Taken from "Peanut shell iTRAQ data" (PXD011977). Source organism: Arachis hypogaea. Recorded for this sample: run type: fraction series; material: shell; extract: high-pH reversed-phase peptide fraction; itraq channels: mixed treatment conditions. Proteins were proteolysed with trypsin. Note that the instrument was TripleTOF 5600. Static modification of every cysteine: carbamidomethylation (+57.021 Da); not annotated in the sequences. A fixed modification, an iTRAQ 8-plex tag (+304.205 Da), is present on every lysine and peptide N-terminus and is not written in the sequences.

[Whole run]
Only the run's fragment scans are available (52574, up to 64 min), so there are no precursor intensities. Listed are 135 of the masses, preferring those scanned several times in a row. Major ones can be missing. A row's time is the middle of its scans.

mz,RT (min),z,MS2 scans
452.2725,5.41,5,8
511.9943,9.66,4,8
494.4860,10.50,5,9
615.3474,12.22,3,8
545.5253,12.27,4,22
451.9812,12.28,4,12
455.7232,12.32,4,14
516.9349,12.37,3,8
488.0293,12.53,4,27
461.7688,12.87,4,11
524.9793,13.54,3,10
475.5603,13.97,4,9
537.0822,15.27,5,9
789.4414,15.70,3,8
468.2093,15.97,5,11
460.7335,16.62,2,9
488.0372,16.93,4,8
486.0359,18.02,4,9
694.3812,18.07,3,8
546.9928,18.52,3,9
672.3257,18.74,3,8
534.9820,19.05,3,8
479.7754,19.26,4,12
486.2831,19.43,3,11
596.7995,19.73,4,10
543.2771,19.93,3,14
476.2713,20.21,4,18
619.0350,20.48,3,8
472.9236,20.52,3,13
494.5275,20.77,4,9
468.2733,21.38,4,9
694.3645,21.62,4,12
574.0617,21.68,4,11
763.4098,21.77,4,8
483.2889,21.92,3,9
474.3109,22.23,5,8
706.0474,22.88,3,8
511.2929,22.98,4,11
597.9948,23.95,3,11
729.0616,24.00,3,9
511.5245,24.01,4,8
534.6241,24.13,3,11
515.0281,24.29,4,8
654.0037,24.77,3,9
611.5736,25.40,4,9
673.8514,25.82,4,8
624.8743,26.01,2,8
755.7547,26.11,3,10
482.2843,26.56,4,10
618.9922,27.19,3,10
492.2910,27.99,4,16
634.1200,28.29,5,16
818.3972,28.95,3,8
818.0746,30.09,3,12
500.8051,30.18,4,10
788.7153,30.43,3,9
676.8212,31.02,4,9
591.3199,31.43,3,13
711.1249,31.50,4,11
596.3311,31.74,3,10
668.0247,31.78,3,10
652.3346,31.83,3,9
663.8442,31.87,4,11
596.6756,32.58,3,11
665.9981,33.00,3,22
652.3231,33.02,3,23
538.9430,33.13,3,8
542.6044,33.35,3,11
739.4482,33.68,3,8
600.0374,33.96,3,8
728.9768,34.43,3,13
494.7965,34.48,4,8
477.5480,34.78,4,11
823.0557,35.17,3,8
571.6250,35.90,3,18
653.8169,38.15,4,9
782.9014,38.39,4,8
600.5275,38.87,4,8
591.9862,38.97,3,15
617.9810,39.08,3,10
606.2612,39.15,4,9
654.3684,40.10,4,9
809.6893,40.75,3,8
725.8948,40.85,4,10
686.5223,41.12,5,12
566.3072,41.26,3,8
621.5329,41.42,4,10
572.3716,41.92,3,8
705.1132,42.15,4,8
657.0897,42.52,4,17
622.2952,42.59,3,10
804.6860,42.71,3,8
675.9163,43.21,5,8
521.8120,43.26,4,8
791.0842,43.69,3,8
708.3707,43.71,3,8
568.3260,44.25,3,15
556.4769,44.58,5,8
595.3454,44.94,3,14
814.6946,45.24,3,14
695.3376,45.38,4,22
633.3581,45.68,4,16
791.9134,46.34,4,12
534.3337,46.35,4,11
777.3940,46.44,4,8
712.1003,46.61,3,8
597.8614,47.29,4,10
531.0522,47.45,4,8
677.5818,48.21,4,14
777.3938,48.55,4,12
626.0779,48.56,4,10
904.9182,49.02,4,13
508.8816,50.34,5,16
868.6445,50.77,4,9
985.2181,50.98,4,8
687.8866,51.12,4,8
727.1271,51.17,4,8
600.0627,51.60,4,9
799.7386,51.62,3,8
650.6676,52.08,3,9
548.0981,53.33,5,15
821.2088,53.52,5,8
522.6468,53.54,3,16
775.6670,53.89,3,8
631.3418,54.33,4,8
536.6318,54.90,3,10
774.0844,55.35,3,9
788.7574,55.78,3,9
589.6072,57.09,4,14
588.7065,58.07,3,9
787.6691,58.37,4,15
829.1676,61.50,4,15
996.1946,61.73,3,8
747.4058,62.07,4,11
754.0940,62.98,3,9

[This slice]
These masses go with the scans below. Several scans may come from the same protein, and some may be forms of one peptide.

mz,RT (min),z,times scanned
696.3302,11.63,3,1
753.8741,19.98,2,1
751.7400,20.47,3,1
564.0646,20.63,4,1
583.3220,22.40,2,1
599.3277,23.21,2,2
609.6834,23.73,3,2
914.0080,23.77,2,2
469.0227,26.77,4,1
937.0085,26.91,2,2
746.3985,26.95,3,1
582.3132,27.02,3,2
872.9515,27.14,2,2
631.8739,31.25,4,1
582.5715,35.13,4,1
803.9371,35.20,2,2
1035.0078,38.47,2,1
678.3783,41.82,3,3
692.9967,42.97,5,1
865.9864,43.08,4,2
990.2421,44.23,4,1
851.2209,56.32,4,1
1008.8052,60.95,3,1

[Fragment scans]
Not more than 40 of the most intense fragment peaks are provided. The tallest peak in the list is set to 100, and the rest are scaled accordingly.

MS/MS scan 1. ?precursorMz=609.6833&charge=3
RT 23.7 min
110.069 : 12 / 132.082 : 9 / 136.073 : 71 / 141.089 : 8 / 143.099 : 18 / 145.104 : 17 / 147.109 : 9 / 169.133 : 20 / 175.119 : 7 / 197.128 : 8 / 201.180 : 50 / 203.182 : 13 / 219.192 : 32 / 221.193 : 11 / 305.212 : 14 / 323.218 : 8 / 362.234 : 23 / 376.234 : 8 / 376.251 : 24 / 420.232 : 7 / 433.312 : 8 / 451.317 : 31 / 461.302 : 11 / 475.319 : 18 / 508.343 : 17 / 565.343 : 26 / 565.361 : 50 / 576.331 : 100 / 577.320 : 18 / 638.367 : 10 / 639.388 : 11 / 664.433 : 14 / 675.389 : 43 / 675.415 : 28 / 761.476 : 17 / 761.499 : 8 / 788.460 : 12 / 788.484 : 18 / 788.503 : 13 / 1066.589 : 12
Suggested sequence: GVDVLYDPVGGK [near certain, 99%]
Source protein: Enoyl reductase (ER) domain-containing protein (Ahy_A10g048848, A0A445B632)
Peak annotations: Y immonium 136.073, int. PV-CO 169.133, int. PV 197.128, tag ion 305.212, b1 362.234, a2 433.312, y1 451.317, b2 461.302, y2 508.343, y3 565.361, b3 576.331, y4 664.433, b4 675.389, y5 761.476, b5 788.484, b7 1066.589

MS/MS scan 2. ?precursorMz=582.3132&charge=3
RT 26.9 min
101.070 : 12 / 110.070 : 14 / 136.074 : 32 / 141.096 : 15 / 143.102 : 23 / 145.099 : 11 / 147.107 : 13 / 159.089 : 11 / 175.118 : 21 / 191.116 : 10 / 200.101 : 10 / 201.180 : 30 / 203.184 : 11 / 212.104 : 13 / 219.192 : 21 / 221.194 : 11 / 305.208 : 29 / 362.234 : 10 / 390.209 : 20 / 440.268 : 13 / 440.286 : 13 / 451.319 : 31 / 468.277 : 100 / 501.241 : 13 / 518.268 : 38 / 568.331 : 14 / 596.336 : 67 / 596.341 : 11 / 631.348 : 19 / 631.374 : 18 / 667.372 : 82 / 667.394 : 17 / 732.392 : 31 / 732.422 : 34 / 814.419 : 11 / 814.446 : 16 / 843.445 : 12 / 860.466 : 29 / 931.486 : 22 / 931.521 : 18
Suggested sequence: YQAFAQTLQQSR [near certain, 99%]
Source protein: Cell division cycle protein 48 (Ahy_A06g028577, A0A445CRD7)
Peak annotations: Q immonium 101.070, Y immonium 136.074, y1 175.118, int. QA 200.101, y3 390.209, a1 440.286, b1 468.277, y4-NH3 501.241, y4 518.268, a2 568.331, b2 596.336, y5 631.348, b3 667.372, y6 732.392, b4 814.446, y7-NH3 843.445, y7 860.466, y8 931.486

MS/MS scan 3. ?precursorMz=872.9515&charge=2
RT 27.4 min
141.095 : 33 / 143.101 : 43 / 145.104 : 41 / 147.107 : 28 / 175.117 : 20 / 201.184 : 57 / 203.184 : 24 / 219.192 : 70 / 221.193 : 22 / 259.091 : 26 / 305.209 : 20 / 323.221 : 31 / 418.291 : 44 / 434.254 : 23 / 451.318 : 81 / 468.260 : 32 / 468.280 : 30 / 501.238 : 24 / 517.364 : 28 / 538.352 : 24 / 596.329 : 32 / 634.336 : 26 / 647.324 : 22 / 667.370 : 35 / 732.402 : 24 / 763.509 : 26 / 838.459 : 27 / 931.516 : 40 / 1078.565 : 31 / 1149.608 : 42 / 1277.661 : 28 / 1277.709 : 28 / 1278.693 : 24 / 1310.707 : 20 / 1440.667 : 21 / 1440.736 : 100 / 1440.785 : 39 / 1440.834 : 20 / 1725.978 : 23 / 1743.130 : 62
Same neutral mass as scan 2, at another charge. Recurring here: scan 2's b1, b2, b3, y1 and y6.
Suggested sequence: YQAFAQTLQQSR [very likely, 90%]
Source protein: Cell division cycle protein 48 (Ahy_A06g028577, A0A445CRD7)
Peak annotations: y1 175.117, b1 468.280, y4-NH3 501.238, b2 596.329, b3 667.370, y6 732.402, y9 1078.565, y10 1149.608, y11 1277.661

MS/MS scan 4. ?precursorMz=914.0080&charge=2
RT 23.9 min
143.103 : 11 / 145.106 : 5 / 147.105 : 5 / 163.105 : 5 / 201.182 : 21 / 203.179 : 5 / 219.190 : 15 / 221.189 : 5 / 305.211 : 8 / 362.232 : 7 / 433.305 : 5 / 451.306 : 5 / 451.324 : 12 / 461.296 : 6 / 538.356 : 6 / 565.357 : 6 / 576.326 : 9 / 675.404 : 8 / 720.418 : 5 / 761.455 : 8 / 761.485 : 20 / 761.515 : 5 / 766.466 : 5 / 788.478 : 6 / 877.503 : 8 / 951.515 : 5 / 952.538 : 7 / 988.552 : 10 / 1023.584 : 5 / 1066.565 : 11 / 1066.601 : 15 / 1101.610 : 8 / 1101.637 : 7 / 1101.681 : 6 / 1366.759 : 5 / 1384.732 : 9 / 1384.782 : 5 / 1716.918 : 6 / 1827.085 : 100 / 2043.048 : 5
The same neutral mass as scan 1, in a different charge state and at about the same time. Shared peaks include scan 1's b2, b3, b4, b5, b7, y1, y3 and y5.
Suggested sequence: GVDVLYDPVGGK [near certain, 99%]
Source protein: Enoyl reductase (ER) domain-containing protein (Ahy_A10g048848, A0A445B632)
Peak annotations: tag ion 305.211, b1 362.232, a2 433.305, y1 451.324, b2 461.296, y3 565.357, b3 576.326, b4 675.404, y5 761.485, b5 788.478, b7 1066.565, y10 1366.759

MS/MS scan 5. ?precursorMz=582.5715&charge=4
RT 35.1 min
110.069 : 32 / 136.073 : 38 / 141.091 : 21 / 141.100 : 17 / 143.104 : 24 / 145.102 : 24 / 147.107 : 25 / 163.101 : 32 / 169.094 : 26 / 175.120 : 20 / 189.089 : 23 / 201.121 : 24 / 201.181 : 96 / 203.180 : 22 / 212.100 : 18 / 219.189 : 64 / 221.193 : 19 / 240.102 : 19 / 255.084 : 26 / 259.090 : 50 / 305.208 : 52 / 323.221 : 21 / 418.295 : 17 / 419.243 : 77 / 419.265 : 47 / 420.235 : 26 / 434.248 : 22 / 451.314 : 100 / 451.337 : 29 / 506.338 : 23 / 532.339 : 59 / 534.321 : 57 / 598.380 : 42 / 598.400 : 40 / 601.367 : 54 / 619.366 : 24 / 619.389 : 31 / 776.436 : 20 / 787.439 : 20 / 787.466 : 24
Suggested sequence: NLSPAVSAADIEQEFK [very likely, 90%]
Source protein: G3BP-like protein (Ahy_B09g098279, A0A444XQV4)
Peak annotations: tag ion 305.208, y4-H2O^2 419.243, y1 451.314, b2 532.339, y2 598.380, b3-H2O 601.367, b3 619.366, b5 787.466

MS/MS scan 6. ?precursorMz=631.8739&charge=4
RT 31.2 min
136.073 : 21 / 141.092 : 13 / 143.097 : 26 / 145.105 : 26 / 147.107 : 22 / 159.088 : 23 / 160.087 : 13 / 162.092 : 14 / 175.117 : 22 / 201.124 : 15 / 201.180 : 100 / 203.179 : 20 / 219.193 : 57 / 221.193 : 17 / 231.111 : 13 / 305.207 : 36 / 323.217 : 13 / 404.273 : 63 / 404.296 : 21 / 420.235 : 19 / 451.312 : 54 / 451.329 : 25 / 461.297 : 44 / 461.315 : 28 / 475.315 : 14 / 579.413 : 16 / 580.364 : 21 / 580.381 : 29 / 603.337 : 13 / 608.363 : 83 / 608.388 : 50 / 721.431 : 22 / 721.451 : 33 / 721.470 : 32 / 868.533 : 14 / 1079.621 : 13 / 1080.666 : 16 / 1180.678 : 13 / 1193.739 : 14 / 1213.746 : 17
Suggested sequence: VGFIFTQTISQDKK [very likely, 90%]
Source protein: MPN domain-containing protein (Ahy_B06g080449, A0A444YHY9)
Peak annotations: b1 404.273, y1 451.312, b2 461.297, a3 580.381, b3 608.363, b4 721.451, b5 868.533, b7-H2O 1079.621, b8-H2O 1180.678, y5 1213.746

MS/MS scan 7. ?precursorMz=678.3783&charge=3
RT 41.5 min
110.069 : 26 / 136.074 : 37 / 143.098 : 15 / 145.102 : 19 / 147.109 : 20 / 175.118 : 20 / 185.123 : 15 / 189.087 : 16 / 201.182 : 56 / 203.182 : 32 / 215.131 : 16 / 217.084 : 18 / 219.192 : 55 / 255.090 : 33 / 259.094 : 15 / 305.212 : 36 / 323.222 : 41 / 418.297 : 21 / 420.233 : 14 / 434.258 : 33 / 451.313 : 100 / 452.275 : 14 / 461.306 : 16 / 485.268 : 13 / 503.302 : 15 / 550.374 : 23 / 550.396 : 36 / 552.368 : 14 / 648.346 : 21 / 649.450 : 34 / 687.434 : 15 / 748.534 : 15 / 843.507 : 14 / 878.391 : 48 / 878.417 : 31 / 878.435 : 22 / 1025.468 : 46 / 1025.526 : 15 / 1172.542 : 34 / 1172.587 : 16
Suggested sequence: EVDN(+0.98)DFFLVVVK [very likely, 95%]
Source protein: MPN domain-containing protein (Ahy_B06g080449, A0A444YHY9)
Peak annotations: tag ion 305.212, b1 434.258, y1 451.313, y2 550.396, b3 648.346, y3 649.450, y4 748.534, b5 878.417, b6 1025.468, b7 1172.542

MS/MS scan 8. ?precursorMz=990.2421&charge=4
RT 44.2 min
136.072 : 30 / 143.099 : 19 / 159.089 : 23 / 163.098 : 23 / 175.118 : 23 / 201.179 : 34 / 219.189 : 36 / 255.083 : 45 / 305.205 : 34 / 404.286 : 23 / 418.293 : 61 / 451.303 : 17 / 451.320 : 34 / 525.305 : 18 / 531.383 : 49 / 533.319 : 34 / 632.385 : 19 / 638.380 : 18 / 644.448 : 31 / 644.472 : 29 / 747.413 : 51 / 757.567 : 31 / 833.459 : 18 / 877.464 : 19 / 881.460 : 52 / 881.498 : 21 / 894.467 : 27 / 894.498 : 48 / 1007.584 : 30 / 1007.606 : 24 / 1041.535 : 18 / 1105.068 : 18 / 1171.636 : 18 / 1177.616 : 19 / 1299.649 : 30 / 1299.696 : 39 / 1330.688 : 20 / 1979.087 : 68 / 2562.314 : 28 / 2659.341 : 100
Suggested sequence: VEVDFIYEPPQQGTEENLVIFRDPEEEK [very likely, 90%]
Source protein: MPN domain-containing protein (Ahy_B06g080449, A0A444YHY9)
Peak annotations: b1 404.286, y1 451.320, b2 533.319, b3 632.385, b4 747.413, b5 894.498, b6 1007.584, y16^2 1105.068, b8 1299.696, y19 2562.314, y20 2659.341

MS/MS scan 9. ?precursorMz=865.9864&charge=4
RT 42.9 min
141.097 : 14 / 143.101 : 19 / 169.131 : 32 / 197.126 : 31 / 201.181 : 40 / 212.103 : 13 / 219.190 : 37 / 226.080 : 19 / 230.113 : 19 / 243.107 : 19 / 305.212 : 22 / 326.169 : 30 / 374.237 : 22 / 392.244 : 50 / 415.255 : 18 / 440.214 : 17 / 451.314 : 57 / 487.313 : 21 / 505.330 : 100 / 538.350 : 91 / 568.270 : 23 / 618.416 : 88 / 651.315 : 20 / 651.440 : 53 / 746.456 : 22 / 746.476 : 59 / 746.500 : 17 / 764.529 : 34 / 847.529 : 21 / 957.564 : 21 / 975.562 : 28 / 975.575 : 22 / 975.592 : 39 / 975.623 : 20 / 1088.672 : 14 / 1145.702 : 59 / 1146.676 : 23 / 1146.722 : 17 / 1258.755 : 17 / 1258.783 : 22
Suggested sequence: SIIQTQLGIPVENQTLSTNQNLLLSK [near certain, 99%]
Source protein: MPN domain-containing protein (Ahy_B06g080449, A0A444YHY9)
Peak annotations: int. QT-H2O 212.103, int. QT 230.113, int. NQ 243.107, tag ion 305.212, b1 392.244, int. PVEN 440.214, y1 451.314, b2-H2O 487.313, b2 505.330, y2 538.350, b3 618.416, y3 651.440, b4 746.476, y4-H2O 746.500, y4 764.529, b5 847.529, b6-H2O 957.564, b6 975.575, b7 1088.672, b8 1145.702, b9 1258.755

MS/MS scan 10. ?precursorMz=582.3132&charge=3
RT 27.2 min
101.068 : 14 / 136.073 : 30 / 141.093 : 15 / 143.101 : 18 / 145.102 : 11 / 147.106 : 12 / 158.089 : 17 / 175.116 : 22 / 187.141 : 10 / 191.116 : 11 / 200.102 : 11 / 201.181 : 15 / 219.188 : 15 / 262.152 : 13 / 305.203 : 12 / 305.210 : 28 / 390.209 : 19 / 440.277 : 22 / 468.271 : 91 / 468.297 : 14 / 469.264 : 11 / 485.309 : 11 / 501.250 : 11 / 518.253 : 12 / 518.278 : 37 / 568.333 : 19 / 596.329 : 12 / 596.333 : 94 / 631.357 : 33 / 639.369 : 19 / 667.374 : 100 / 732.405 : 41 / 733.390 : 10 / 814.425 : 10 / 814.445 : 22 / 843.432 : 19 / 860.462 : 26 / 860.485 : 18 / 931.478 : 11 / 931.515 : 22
The same precursor as scan 2 and at about the same time. The peaks in common include that scan's b4, y1, y3, y4, y5, y6, y7 and y8.
Suggested sequence: YQAFAQTLQQSR [near certain, 99%]
Source protein: Cell division cycle protein 48 (Ahy_A06g028577, A0A445CRD7)
Peak annotations: Y immonium 136.073, y1 175.116, int. QA 200.102, y2 262.152, y3 390.209, a1 440.277, b1 468.271, y4-NH3 501.250, y4 518.278, a2 568.333, b2 596.333, y5 631.357, a3 639.369, b3 667.374, y6 732.405, b4 814.445, y7-NH3 843.432, y7 860.462, y8 931.478

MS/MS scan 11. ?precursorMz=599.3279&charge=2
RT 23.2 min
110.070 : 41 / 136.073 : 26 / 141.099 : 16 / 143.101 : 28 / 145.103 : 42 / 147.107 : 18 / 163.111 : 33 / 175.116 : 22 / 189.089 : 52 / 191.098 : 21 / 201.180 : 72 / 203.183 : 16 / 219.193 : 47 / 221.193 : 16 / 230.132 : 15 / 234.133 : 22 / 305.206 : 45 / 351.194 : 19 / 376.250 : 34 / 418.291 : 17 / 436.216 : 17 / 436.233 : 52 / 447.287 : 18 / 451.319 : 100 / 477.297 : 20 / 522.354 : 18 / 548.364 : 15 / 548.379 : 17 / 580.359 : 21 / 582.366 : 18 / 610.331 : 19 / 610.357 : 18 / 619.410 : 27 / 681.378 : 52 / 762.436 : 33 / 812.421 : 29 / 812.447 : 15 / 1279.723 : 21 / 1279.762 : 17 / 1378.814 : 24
Suggested sequence: no confident match

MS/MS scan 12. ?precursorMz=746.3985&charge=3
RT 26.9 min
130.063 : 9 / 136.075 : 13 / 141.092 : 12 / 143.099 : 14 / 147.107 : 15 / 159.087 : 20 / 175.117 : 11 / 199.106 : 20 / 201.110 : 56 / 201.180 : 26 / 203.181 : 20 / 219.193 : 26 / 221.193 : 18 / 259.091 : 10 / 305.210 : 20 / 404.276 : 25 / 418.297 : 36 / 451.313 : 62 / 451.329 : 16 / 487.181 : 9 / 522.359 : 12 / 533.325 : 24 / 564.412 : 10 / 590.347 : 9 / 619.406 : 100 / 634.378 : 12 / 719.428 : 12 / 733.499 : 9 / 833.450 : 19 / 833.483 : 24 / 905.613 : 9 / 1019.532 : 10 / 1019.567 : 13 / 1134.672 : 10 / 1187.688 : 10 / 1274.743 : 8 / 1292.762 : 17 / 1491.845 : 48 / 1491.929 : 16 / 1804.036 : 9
Suggested sequence: LN(+0.98)SVNWGEGGNALPAK picked at isotope +1 [toss-up, 55%]; alternatively LN(+0.98)SVNWGEGGN(+0.98)ALPAK [long shot, 35%]
A deamidated peptide is hard to tell from a heavier isotope of the unmodified one.
Source protein: TF-B3 domain-containing protein (Ahy_A03g016605, A0A445E3T7)
Peak annotations under the best match: b1 418.297, y1 451.313, y2 522.359, b2 533.325, y3 619.406, b4 719.428, b5 833.483, b6 1019.532

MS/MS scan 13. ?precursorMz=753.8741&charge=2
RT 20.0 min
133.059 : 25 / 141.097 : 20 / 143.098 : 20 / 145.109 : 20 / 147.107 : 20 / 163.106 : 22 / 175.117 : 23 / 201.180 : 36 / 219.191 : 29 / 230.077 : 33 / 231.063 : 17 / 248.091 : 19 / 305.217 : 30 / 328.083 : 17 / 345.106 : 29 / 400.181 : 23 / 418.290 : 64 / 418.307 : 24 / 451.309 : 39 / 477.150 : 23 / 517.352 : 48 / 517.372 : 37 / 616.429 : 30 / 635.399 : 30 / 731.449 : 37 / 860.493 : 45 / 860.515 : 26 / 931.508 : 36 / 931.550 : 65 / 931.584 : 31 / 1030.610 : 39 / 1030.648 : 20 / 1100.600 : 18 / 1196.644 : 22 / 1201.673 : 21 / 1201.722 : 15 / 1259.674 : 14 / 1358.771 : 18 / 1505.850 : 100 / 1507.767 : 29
Suggested sequence: LVVDEAVNDDN [near certain, 99%]
Source protein: Cell division cycle protein 48 (Ahy_A06g028577, A0A445CRD7)
Peak annotations: y1 133.059, y2-H2O 230.077, y2-NH3 231.063, y2 248.091, y3-H2O 345.106, int. AVND 400.181, b1 418.290, y4 477.150, b2 517.372, b3 616.429, b4 731.449, b5 860.493, b6 931.550, b7 1030.610, b9 1259.674

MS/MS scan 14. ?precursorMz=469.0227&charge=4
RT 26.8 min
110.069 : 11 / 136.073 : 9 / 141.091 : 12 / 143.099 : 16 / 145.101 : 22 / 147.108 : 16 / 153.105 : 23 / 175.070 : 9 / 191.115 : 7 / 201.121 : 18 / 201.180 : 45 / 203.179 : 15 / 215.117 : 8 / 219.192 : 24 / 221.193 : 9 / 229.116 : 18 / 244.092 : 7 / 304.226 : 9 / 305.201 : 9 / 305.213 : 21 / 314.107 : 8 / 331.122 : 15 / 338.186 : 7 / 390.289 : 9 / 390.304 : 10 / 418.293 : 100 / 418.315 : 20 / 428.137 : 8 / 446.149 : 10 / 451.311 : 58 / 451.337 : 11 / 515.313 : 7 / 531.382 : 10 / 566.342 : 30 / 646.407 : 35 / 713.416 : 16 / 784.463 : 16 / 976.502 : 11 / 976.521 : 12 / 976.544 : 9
Suggested sequence: IIDSQDIAFDK [near certain, 99%]
Source protein: ATP-dependent Clp protease proteolytic subunit (Ahy_B09g100010, A0A444XVG1)
Peak annotations: int. ID-CO 201.121, int. ID 229.116, int. QD 244.092, tag ion 305.213, int. DSQ 331.122, a1 390.304, b1 418.293, int. DSQD 446.149, y1 451.311, b2 531.382, y2 566.342, b3 646.407, y3 713.416, y4 784.463, b6 976.521

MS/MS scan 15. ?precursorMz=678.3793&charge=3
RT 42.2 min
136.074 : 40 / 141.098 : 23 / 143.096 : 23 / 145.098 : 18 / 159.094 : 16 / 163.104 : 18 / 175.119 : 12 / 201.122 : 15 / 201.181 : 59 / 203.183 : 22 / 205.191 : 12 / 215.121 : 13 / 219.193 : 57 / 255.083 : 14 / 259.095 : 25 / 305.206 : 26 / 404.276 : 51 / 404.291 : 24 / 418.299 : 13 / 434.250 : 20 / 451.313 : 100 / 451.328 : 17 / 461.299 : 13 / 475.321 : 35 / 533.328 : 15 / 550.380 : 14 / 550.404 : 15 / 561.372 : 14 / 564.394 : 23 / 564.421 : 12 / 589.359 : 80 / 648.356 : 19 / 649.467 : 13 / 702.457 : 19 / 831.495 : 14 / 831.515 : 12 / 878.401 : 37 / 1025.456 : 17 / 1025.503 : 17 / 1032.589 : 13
Same precursor as scan 7. Recurring here: scan 7's b1, b3, b5, b6 and y1.
Suggested sequence: EVDN(+0.98)DFFLVVVK [very likely, 95%]
Source protein: MPN domain-containing protein (Ahy_B06g080449, A0A444YHY9)
Peak annotations: b1 434.250, y1 451.313, b2 533.328, y2 550.380, b3 648.356, y3 649.467, b5 878.401, b6 1025.456

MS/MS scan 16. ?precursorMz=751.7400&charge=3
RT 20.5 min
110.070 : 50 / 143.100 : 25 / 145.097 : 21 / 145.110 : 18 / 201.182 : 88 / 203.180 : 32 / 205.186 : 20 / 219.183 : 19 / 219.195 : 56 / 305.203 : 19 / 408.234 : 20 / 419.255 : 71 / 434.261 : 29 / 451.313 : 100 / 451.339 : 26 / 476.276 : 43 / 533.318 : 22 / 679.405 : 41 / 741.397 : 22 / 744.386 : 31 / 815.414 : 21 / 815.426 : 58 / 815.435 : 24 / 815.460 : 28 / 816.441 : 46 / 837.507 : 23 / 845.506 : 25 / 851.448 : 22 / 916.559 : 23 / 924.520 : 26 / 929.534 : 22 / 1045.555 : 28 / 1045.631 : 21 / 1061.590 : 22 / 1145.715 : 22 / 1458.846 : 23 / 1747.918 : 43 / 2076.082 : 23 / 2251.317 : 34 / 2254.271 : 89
Suggested sequence: EVLQAAEFHSESGLK [near certain, 99%]
Source protein: MPN domain-containing protein (Ahy_B06g080449, A0A444YHY9)
Peak annotations: H immonium 110.070, y5^2 419.255, b1 434.261, y1 451.313, b2 533.318, y5 837.507, b5 845.506, y6 924.520, y7 1061.590

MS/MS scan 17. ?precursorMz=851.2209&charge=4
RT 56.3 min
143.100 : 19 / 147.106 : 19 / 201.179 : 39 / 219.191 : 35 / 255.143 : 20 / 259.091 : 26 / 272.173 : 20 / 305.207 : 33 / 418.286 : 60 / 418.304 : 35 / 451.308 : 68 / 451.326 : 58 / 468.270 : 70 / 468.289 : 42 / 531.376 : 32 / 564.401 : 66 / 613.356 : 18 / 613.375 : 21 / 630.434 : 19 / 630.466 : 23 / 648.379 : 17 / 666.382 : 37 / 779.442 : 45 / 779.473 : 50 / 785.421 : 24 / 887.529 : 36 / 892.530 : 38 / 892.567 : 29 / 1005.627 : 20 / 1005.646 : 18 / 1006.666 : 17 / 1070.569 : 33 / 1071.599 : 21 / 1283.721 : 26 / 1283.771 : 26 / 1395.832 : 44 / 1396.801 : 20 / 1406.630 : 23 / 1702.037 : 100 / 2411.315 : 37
Suggested sequence: YPTILLPNQSDDLSHLALDIGGSLIK [very likely, 90%]
Source protein: Pantothenate kinase 2 (Ahy_B10g105304, A0A444X7N7)
Peak annotations: y1 451.326, b1 468.270, y2 564.401, b3-H2O 648.379, b3 666.382, b4 779.473, b5 892.530, b6 1005.627, b19 2411.315

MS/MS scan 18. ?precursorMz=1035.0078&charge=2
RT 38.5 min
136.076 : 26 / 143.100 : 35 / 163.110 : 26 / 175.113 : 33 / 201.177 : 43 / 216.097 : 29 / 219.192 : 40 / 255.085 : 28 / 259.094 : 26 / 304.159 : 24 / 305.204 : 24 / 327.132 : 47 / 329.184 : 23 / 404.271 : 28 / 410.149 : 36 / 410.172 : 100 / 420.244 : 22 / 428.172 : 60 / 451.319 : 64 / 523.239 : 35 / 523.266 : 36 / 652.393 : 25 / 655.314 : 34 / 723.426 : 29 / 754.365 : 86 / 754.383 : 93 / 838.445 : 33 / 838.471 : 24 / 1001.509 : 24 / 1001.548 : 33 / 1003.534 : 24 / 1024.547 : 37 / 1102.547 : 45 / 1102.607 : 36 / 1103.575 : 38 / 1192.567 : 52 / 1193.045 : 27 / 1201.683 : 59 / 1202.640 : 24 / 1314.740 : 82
Suggested sequence: no reliable match

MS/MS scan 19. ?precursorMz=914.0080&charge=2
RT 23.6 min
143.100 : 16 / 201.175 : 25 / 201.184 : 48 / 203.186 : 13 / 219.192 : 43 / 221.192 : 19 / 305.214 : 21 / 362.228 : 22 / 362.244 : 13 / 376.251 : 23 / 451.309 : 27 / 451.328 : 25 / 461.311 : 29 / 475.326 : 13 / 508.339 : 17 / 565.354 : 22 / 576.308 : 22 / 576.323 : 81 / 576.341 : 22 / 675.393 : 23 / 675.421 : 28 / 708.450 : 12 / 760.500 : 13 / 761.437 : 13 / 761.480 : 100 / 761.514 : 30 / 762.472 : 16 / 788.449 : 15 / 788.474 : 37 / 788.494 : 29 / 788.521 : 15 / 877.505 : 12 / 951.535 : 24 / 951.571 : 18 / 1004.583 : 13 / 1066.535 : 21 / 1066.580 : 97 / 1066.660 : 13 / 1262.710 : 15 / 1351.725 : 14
Same precursor as scan 4 and at about the same time. The peaks in common include scan 4's b1, b3, b4, b5, b7, y3 and y5.
Suggested sequence: GVDVLYDPVGGK [near certain, 99%]
Source protein: Enoyl reductase (ER) domain-containing protein (Ahy_A10g048848, A0A445B632)
Peak annotations: b1 362.228, y1 451.309, b2 461.311, y2 508.339, y3 565.354, b3 576.323, b4 675.393, y5 761.480, b5 788.474, b6 951.535, b7 1066.580, b9 1262.710

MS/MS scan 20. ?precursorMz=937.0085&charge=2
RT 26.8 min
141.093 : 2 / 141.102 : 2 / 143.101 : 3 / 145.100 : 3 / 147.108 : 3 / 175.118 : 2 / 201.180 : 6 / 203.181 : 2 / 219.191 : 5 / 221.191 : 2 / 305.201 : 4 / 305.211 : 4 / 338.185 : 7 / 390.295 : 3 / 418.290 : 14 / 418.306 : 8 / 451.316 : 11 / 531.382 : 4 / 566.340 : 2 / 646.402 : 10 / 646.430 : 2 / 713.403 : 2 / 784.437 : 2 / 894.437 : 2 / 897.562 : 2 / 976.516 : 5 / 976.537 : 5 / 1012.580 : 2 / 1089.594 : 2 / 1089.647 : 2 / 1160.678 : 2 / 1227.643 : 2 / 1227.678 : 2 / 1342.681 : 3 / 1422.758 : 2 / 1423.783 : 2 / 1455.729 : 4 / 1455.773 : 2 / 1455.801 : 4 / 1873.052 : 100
Same neutral mass as scan 14, at another charge and at about the same time. Shared peaks include that scan's b1, b2, b3, b6, y1, y2 and y3.
Suggested sequence: IIDSQDIAFDK [near certain, 99%]
Source protein: ATP-dependent Clp protease proteolytic subunit (Ahy_B09g100010, A0A444XVG1)
Peak annotations: tag ion 305.211, a1 390.295, b1 418.290, y1 451.316, b2 531.382, y2 566.340, b3 646.402, y3 713.403, y4 784.437, b6 976.516, y6 1012.580, b7 1089.594, y8 1227.643, y9 1342.681, b10 1422.758, y10 1455.773

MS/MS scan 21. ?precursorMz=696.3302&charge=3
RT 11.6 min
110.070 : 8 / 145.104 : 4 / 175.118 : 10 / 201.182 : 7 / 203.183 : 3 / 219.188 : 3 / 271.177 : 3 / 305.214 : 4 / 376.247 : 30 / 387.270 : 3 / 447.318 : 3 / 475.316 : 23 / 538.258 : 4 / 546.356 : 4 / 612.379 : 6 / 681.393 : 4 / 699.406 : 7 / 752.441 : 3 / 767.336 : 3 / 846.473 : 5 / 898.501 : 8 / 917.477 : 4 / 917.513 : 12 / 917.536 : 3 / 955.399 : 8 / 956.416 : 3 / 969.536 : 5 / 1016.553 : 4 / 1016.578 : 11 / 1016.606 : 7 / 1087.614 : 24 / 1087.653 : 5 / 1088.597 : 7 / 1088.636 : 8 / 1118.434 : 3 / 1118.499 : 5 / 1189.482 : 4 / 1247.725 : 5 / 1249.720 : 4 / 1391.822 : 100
Suggested sequence: AVHSAQAYGMNDEFSR [near certain, 99%]
Source protein: Vesicle-associated membrane protein (Ahy_A07g031484, A0A445C3Z9)
Peak annotations: H immonium 110.070, y1 175.118, tag ion 305.214, b1 376.247, a2 447.318, b2 475.316, y4 538.258, b3 612.379, b4-H2O 681.393, b4 699.406, b5-H2O 752.441, y6 767.336, b6 898.501, y8 955.399, b7 969.536, y10 1189.482

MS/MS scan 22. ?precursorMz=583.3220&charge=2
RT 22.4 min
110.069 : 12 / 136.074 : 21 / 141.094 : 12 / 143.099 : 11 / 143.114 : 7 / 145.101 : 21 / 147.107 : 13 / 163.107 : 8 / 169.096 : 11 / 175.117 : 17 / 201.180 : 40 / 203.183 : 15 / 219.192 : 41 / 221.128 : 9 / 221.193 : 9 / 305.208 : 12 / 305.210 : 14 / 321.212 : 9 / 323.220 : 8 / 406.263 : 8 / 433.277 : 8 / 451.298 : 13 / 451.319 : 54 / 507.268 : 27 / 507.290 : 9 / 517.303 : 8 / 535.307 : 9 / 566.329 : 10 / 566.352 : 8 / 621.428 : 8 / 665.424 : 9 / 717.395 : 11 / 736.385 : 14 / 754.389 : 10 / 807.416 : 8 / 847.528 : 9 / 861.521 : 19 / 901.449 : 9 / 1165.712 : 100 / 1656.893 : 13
Suggested sequence: unknown

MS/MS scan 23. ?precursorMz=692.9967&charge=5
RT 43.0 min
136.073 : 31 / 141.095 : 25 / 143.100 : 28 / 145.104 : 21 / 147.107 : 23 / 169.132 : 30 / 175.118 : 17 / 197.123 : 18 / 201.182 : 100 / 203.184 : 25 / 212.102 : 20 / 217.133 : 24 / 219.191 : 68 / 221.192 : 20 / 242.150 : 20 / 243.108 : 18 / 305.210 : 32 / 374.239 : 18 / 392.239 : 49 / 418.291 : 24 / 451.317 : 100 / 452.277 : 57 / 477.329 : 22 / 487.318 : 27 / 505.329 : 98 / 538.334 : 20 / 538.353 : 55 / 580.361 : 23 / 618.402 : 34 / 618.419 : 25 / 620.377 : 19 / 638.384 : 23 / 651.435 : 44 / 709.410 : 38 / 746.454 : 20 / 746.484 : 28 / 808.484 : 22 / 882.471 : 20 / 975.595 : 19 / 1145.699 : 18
Same neutral mass as scan 9, in a different charge state and at about the same time. Recurring here: that scan's b2, b3, b4, b6, b8, y1, y2 and y3.
Suggested sequence: SIIQTQLGIPVENQTLSTNQNLLLSK [very likely, 90%]
Source protein: MPN domain-containing protein (Ahy_B06g080449, A0A444YHY9)
Peak annotations: b1 392.239, y1 451.317, a2 477.329, b2-H2O 487.318, b2 505.329, y2 538.353, b3 618.419, y3 651.435, b4 746.484, b6 975.595, b8 1145.699

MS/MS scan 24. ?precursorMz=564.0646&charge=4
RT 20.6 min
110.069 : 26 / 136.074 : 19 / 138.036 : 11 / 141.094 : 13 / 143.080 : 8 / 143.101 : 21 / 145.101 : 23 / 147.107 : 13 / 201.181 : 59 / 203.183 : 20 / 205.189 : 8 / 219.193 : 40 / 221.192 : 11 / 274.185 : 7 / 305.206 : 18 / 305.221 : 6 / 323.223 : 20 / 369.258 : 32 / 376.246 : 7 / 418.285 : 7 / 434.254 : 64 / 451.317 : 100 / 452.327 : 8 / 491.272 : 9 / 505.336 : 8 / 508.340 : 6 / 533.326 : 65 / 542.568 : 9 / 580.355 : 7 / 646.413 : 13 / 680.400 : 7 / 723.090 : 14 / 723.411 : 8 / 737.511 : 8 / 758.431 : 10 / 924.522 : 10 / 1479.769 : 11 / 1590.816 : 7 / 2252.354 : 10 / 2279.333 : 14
The same neutral mass as scan 16, at another charge and at about the same time. Recurring here: scan 16's b1, b2, y1 and y6.
Suggested sequence: EVLQAAEFHSESGLK [very likely, 90%]
Source protein: MPN domain-containing protein (Ahy_B06g080449, A0A444YHY9)
Peak annotations: H immonium 110.069, int. AA 143.080, b1 434.254, y1 451.317, a2 505.336, b2 533.326, b3 646.413, y6 924.522, y11 1479.769, y12-NH3 1590.816

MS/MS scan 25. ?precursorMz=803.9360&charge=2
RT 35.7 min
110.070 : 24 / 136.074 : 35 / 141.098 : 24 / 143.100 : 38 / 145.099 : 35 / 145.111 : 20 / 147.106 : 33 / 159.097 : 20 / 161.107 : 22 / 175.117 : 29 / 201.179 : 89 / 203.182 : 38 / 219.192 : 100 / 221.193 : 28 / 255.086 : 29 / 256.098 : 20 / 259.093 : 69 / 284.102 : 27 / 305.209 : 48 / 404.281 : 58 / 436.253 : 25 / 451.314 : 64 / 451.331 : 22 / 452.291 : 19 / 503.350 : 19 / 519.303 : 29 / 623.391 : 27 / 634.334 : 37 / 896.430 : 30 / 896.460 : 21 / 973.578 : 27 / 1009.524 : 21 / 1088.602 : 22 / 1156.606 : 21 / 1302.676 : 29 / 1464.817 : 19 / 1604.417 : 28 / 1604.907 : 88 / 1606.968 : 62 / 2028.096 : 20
Suggested sequence: VDDFDLFK [near certain, 99%]
Source protein: Pantothenate kinase 2 (Ahy_B10g105304, A0A444X7N7)
Peak annotations: b1 404.281, y1 451.314, b2 519.303, b3 634.334, b5 896.430, y5 973.578, b6 1009.524, y6 1088.602

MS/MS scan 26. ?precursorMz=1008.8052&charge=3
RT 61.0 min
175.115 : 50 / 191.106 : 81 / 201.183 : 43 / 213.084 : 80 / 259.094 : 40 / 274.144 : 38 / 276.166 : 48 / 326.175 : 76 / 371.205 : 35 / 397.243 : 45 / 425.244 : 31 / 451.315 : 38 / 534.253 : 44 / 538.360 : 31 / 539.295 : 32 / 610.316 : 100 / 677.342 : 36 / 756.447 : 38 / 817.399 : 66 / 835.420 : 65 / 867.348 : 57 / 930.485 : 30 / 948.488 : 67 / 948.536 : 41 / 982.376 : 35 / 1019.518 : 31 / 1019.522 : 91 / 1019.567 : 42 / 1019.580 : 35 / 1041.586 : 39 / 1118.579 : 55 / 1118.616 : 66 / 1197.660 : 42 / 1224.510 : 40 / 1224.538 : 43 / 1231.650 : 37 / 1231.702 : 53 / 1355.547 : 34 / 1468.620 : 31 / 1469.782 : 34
Suggested sequence: ENEASLAVLPDLLMEIDSMDEETR [near certain, 99%]
Source protein: Pantothenate kinase 2 (Ahy_B10g105304, A0A444X7N7)
Peak annotations: y2 276.166, y4 534.253, b3 677.342, b5-H2O 817.399, b5 835.420, y7 867.348, b6-H2O 930.485, b6 948.488, y8 982.376, b7 1019.522, b8 1118.616, y10 1224.510, b9 1231.702, y11 1355.547, y12 1468.620

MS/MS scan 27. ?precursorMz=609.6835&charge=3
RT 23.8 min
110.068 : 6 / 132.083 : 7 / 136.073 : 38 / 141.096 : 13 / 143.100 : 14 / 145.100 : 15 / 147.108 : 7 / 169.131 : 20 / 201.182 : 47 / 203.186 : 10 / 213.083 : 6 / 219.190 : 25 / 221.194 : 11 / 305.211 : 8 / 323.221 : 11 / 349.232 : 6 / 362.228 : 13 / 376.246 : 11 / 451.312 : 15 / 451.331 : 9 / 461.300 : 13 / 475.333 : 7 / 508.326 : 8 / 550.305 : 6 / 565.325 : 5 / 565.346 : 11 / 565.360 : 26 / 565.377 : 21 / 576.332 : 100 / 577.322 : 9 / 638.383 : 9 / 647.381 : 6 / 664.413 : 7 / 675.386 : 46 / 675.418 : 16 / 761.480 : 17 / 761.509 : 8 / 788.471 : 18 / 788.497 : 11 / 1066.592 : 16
The same precursor as scan 1 and at about the same time. Shared peaks include that scan's b2, b3, b4, b5, b7, y1, y3 and y5.
Suggested sequence: GVDVLYDPVGGK [near certain, 99%]
Source protein: Enoyl reductase (ER) domain-containing protein (Ahy_A10g048848, A0A445B632)
Peak annotations: Y immonium 136.073, tag ion 305.211, b1 362.228, y1 451.312, b2 461.300, y3 565.360, b3 576.332, y4 664.413, b4 675.386, y5 761.480, b5 788.471, b7 1066.592

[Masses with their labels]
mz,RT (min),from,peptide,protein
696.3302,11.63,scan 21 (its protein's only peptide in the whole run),AVHSAQAYGMNDEFSR,Vesicle-associated membrane protein (A0A445C3Z9) (rests on one peptide)
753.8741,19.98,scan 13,LVVDEAVNDDN,Cell division cycle protein 48 (A0A445CRD7)
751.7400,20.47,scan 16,EVLQAAEFHSESGLK,MPN domain-containing protein (A0A444YHY9)
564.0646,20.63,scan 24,EVLQAAEFHSESGLK,MPN domain-containing protein (A0A444YHY9)
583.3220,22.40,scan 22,unknown,-
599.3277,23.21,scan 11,unknown,-
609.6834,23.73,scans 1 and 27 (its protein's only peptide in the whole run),GVDVLYDPVGGK,Enoyl reductase (ER) domain-containing protein (A0A445B632) (rests on one peptide)
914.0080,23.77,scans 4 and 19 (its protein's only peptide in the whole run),GVDVLYDPVGGK,Enoyl reductase (ER) domain-containing protein (A0A445B632) (rests on one peptide)
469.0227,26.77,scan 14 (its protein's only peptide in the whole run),IIDSQDIAFDK,ATP-dependent Clp protease proteolytic subunit (A0A444XVG1) (rests on one peptide)
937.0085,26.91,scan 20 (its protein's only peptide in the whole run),IIDSQDIAFDK,ATP-dependent Clp protease proteolytic subunit (A0A444XVG1) (rests on one peptide)
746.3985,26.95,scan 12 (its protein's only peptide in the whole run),LN(+0.98)SVNWGEGGNALPAK picked at isotope +1 (uncertain),TF-B3 domain-containing protein (A0A445E3T7) (rests on one peptide)
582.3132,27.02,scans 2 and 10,YQAFAQTLQQSR,Cell division cycle protein 48 (A0A445CRD7)
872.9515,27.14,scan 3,YQAFAQTLQQSR,Cell division cycle protein 48 (A0A445CRD7)
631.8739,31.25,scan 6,VGFIFTQTISQDKK,MPN domain-containing protein (A0A444YHY9)
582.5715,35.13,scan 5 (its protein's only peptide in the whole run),NLSPAVSAADIEQEFK,G3BP-like protein (A0A444XQV4) (rests on one peptide)
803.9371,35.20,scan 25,VDDFDLFK,Pantothenate kinase 2 (A0A444X7N7)
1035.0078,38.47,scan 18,unknown,-
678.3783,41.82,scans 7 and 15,EVDN(+0.98)DFFLVVVK,MPN domain-containing protein (A0A444YHY9)
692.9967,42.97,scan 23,SIIQTQLGIPVENQTLSTNQNLLLSK,MPN domain-containing protein (A0A444YHY9)
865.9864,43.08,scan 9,SIIQTQLGIPVENQTLSTNQNLLLSK,MPN domain-containing protein (A0A444YHY9)
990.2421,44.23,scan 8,VEVDFIYEPPQQGTEENLVIFRDPEEEK,MPN domain-containing protein (A0A444YHY9)
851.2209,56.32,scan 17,YPTILLPNQSDDLSHLALDIGGSLIK,Pantothenate kinase 2 (A0A444X7N7)
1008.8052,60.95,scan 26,ENEASLAVLPDLLMEIDSMDEETR,Pantothenate kinase 2 (A0A444X7N7)

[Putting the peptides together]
- Scans 2, 3, 10 and 13: 2 peptides of Cell division cycle protein 48 (Ahy_A06g028577, A0A445CRD7). These scans cover residues 31-41 and 770-781 of its 817 residues.
- Scans 6, 7, 8, 9, 15, 16, 23 and 24: 5 peptides of MPN domain-containing protein (Ahy_B06g080449, A0A444YHY9). These scans cover residues 28-53, 171-198, 212-225, 233-247 and 315-326 of its 415 residues.
- Scans 17, 25 and 26: 3 peptides of Pantothenate kinase 2 (Ahy_B10g105304, A0A444X7N7). These scans cover residues 81-106, 674-697 and 744-751 of its 942 residues.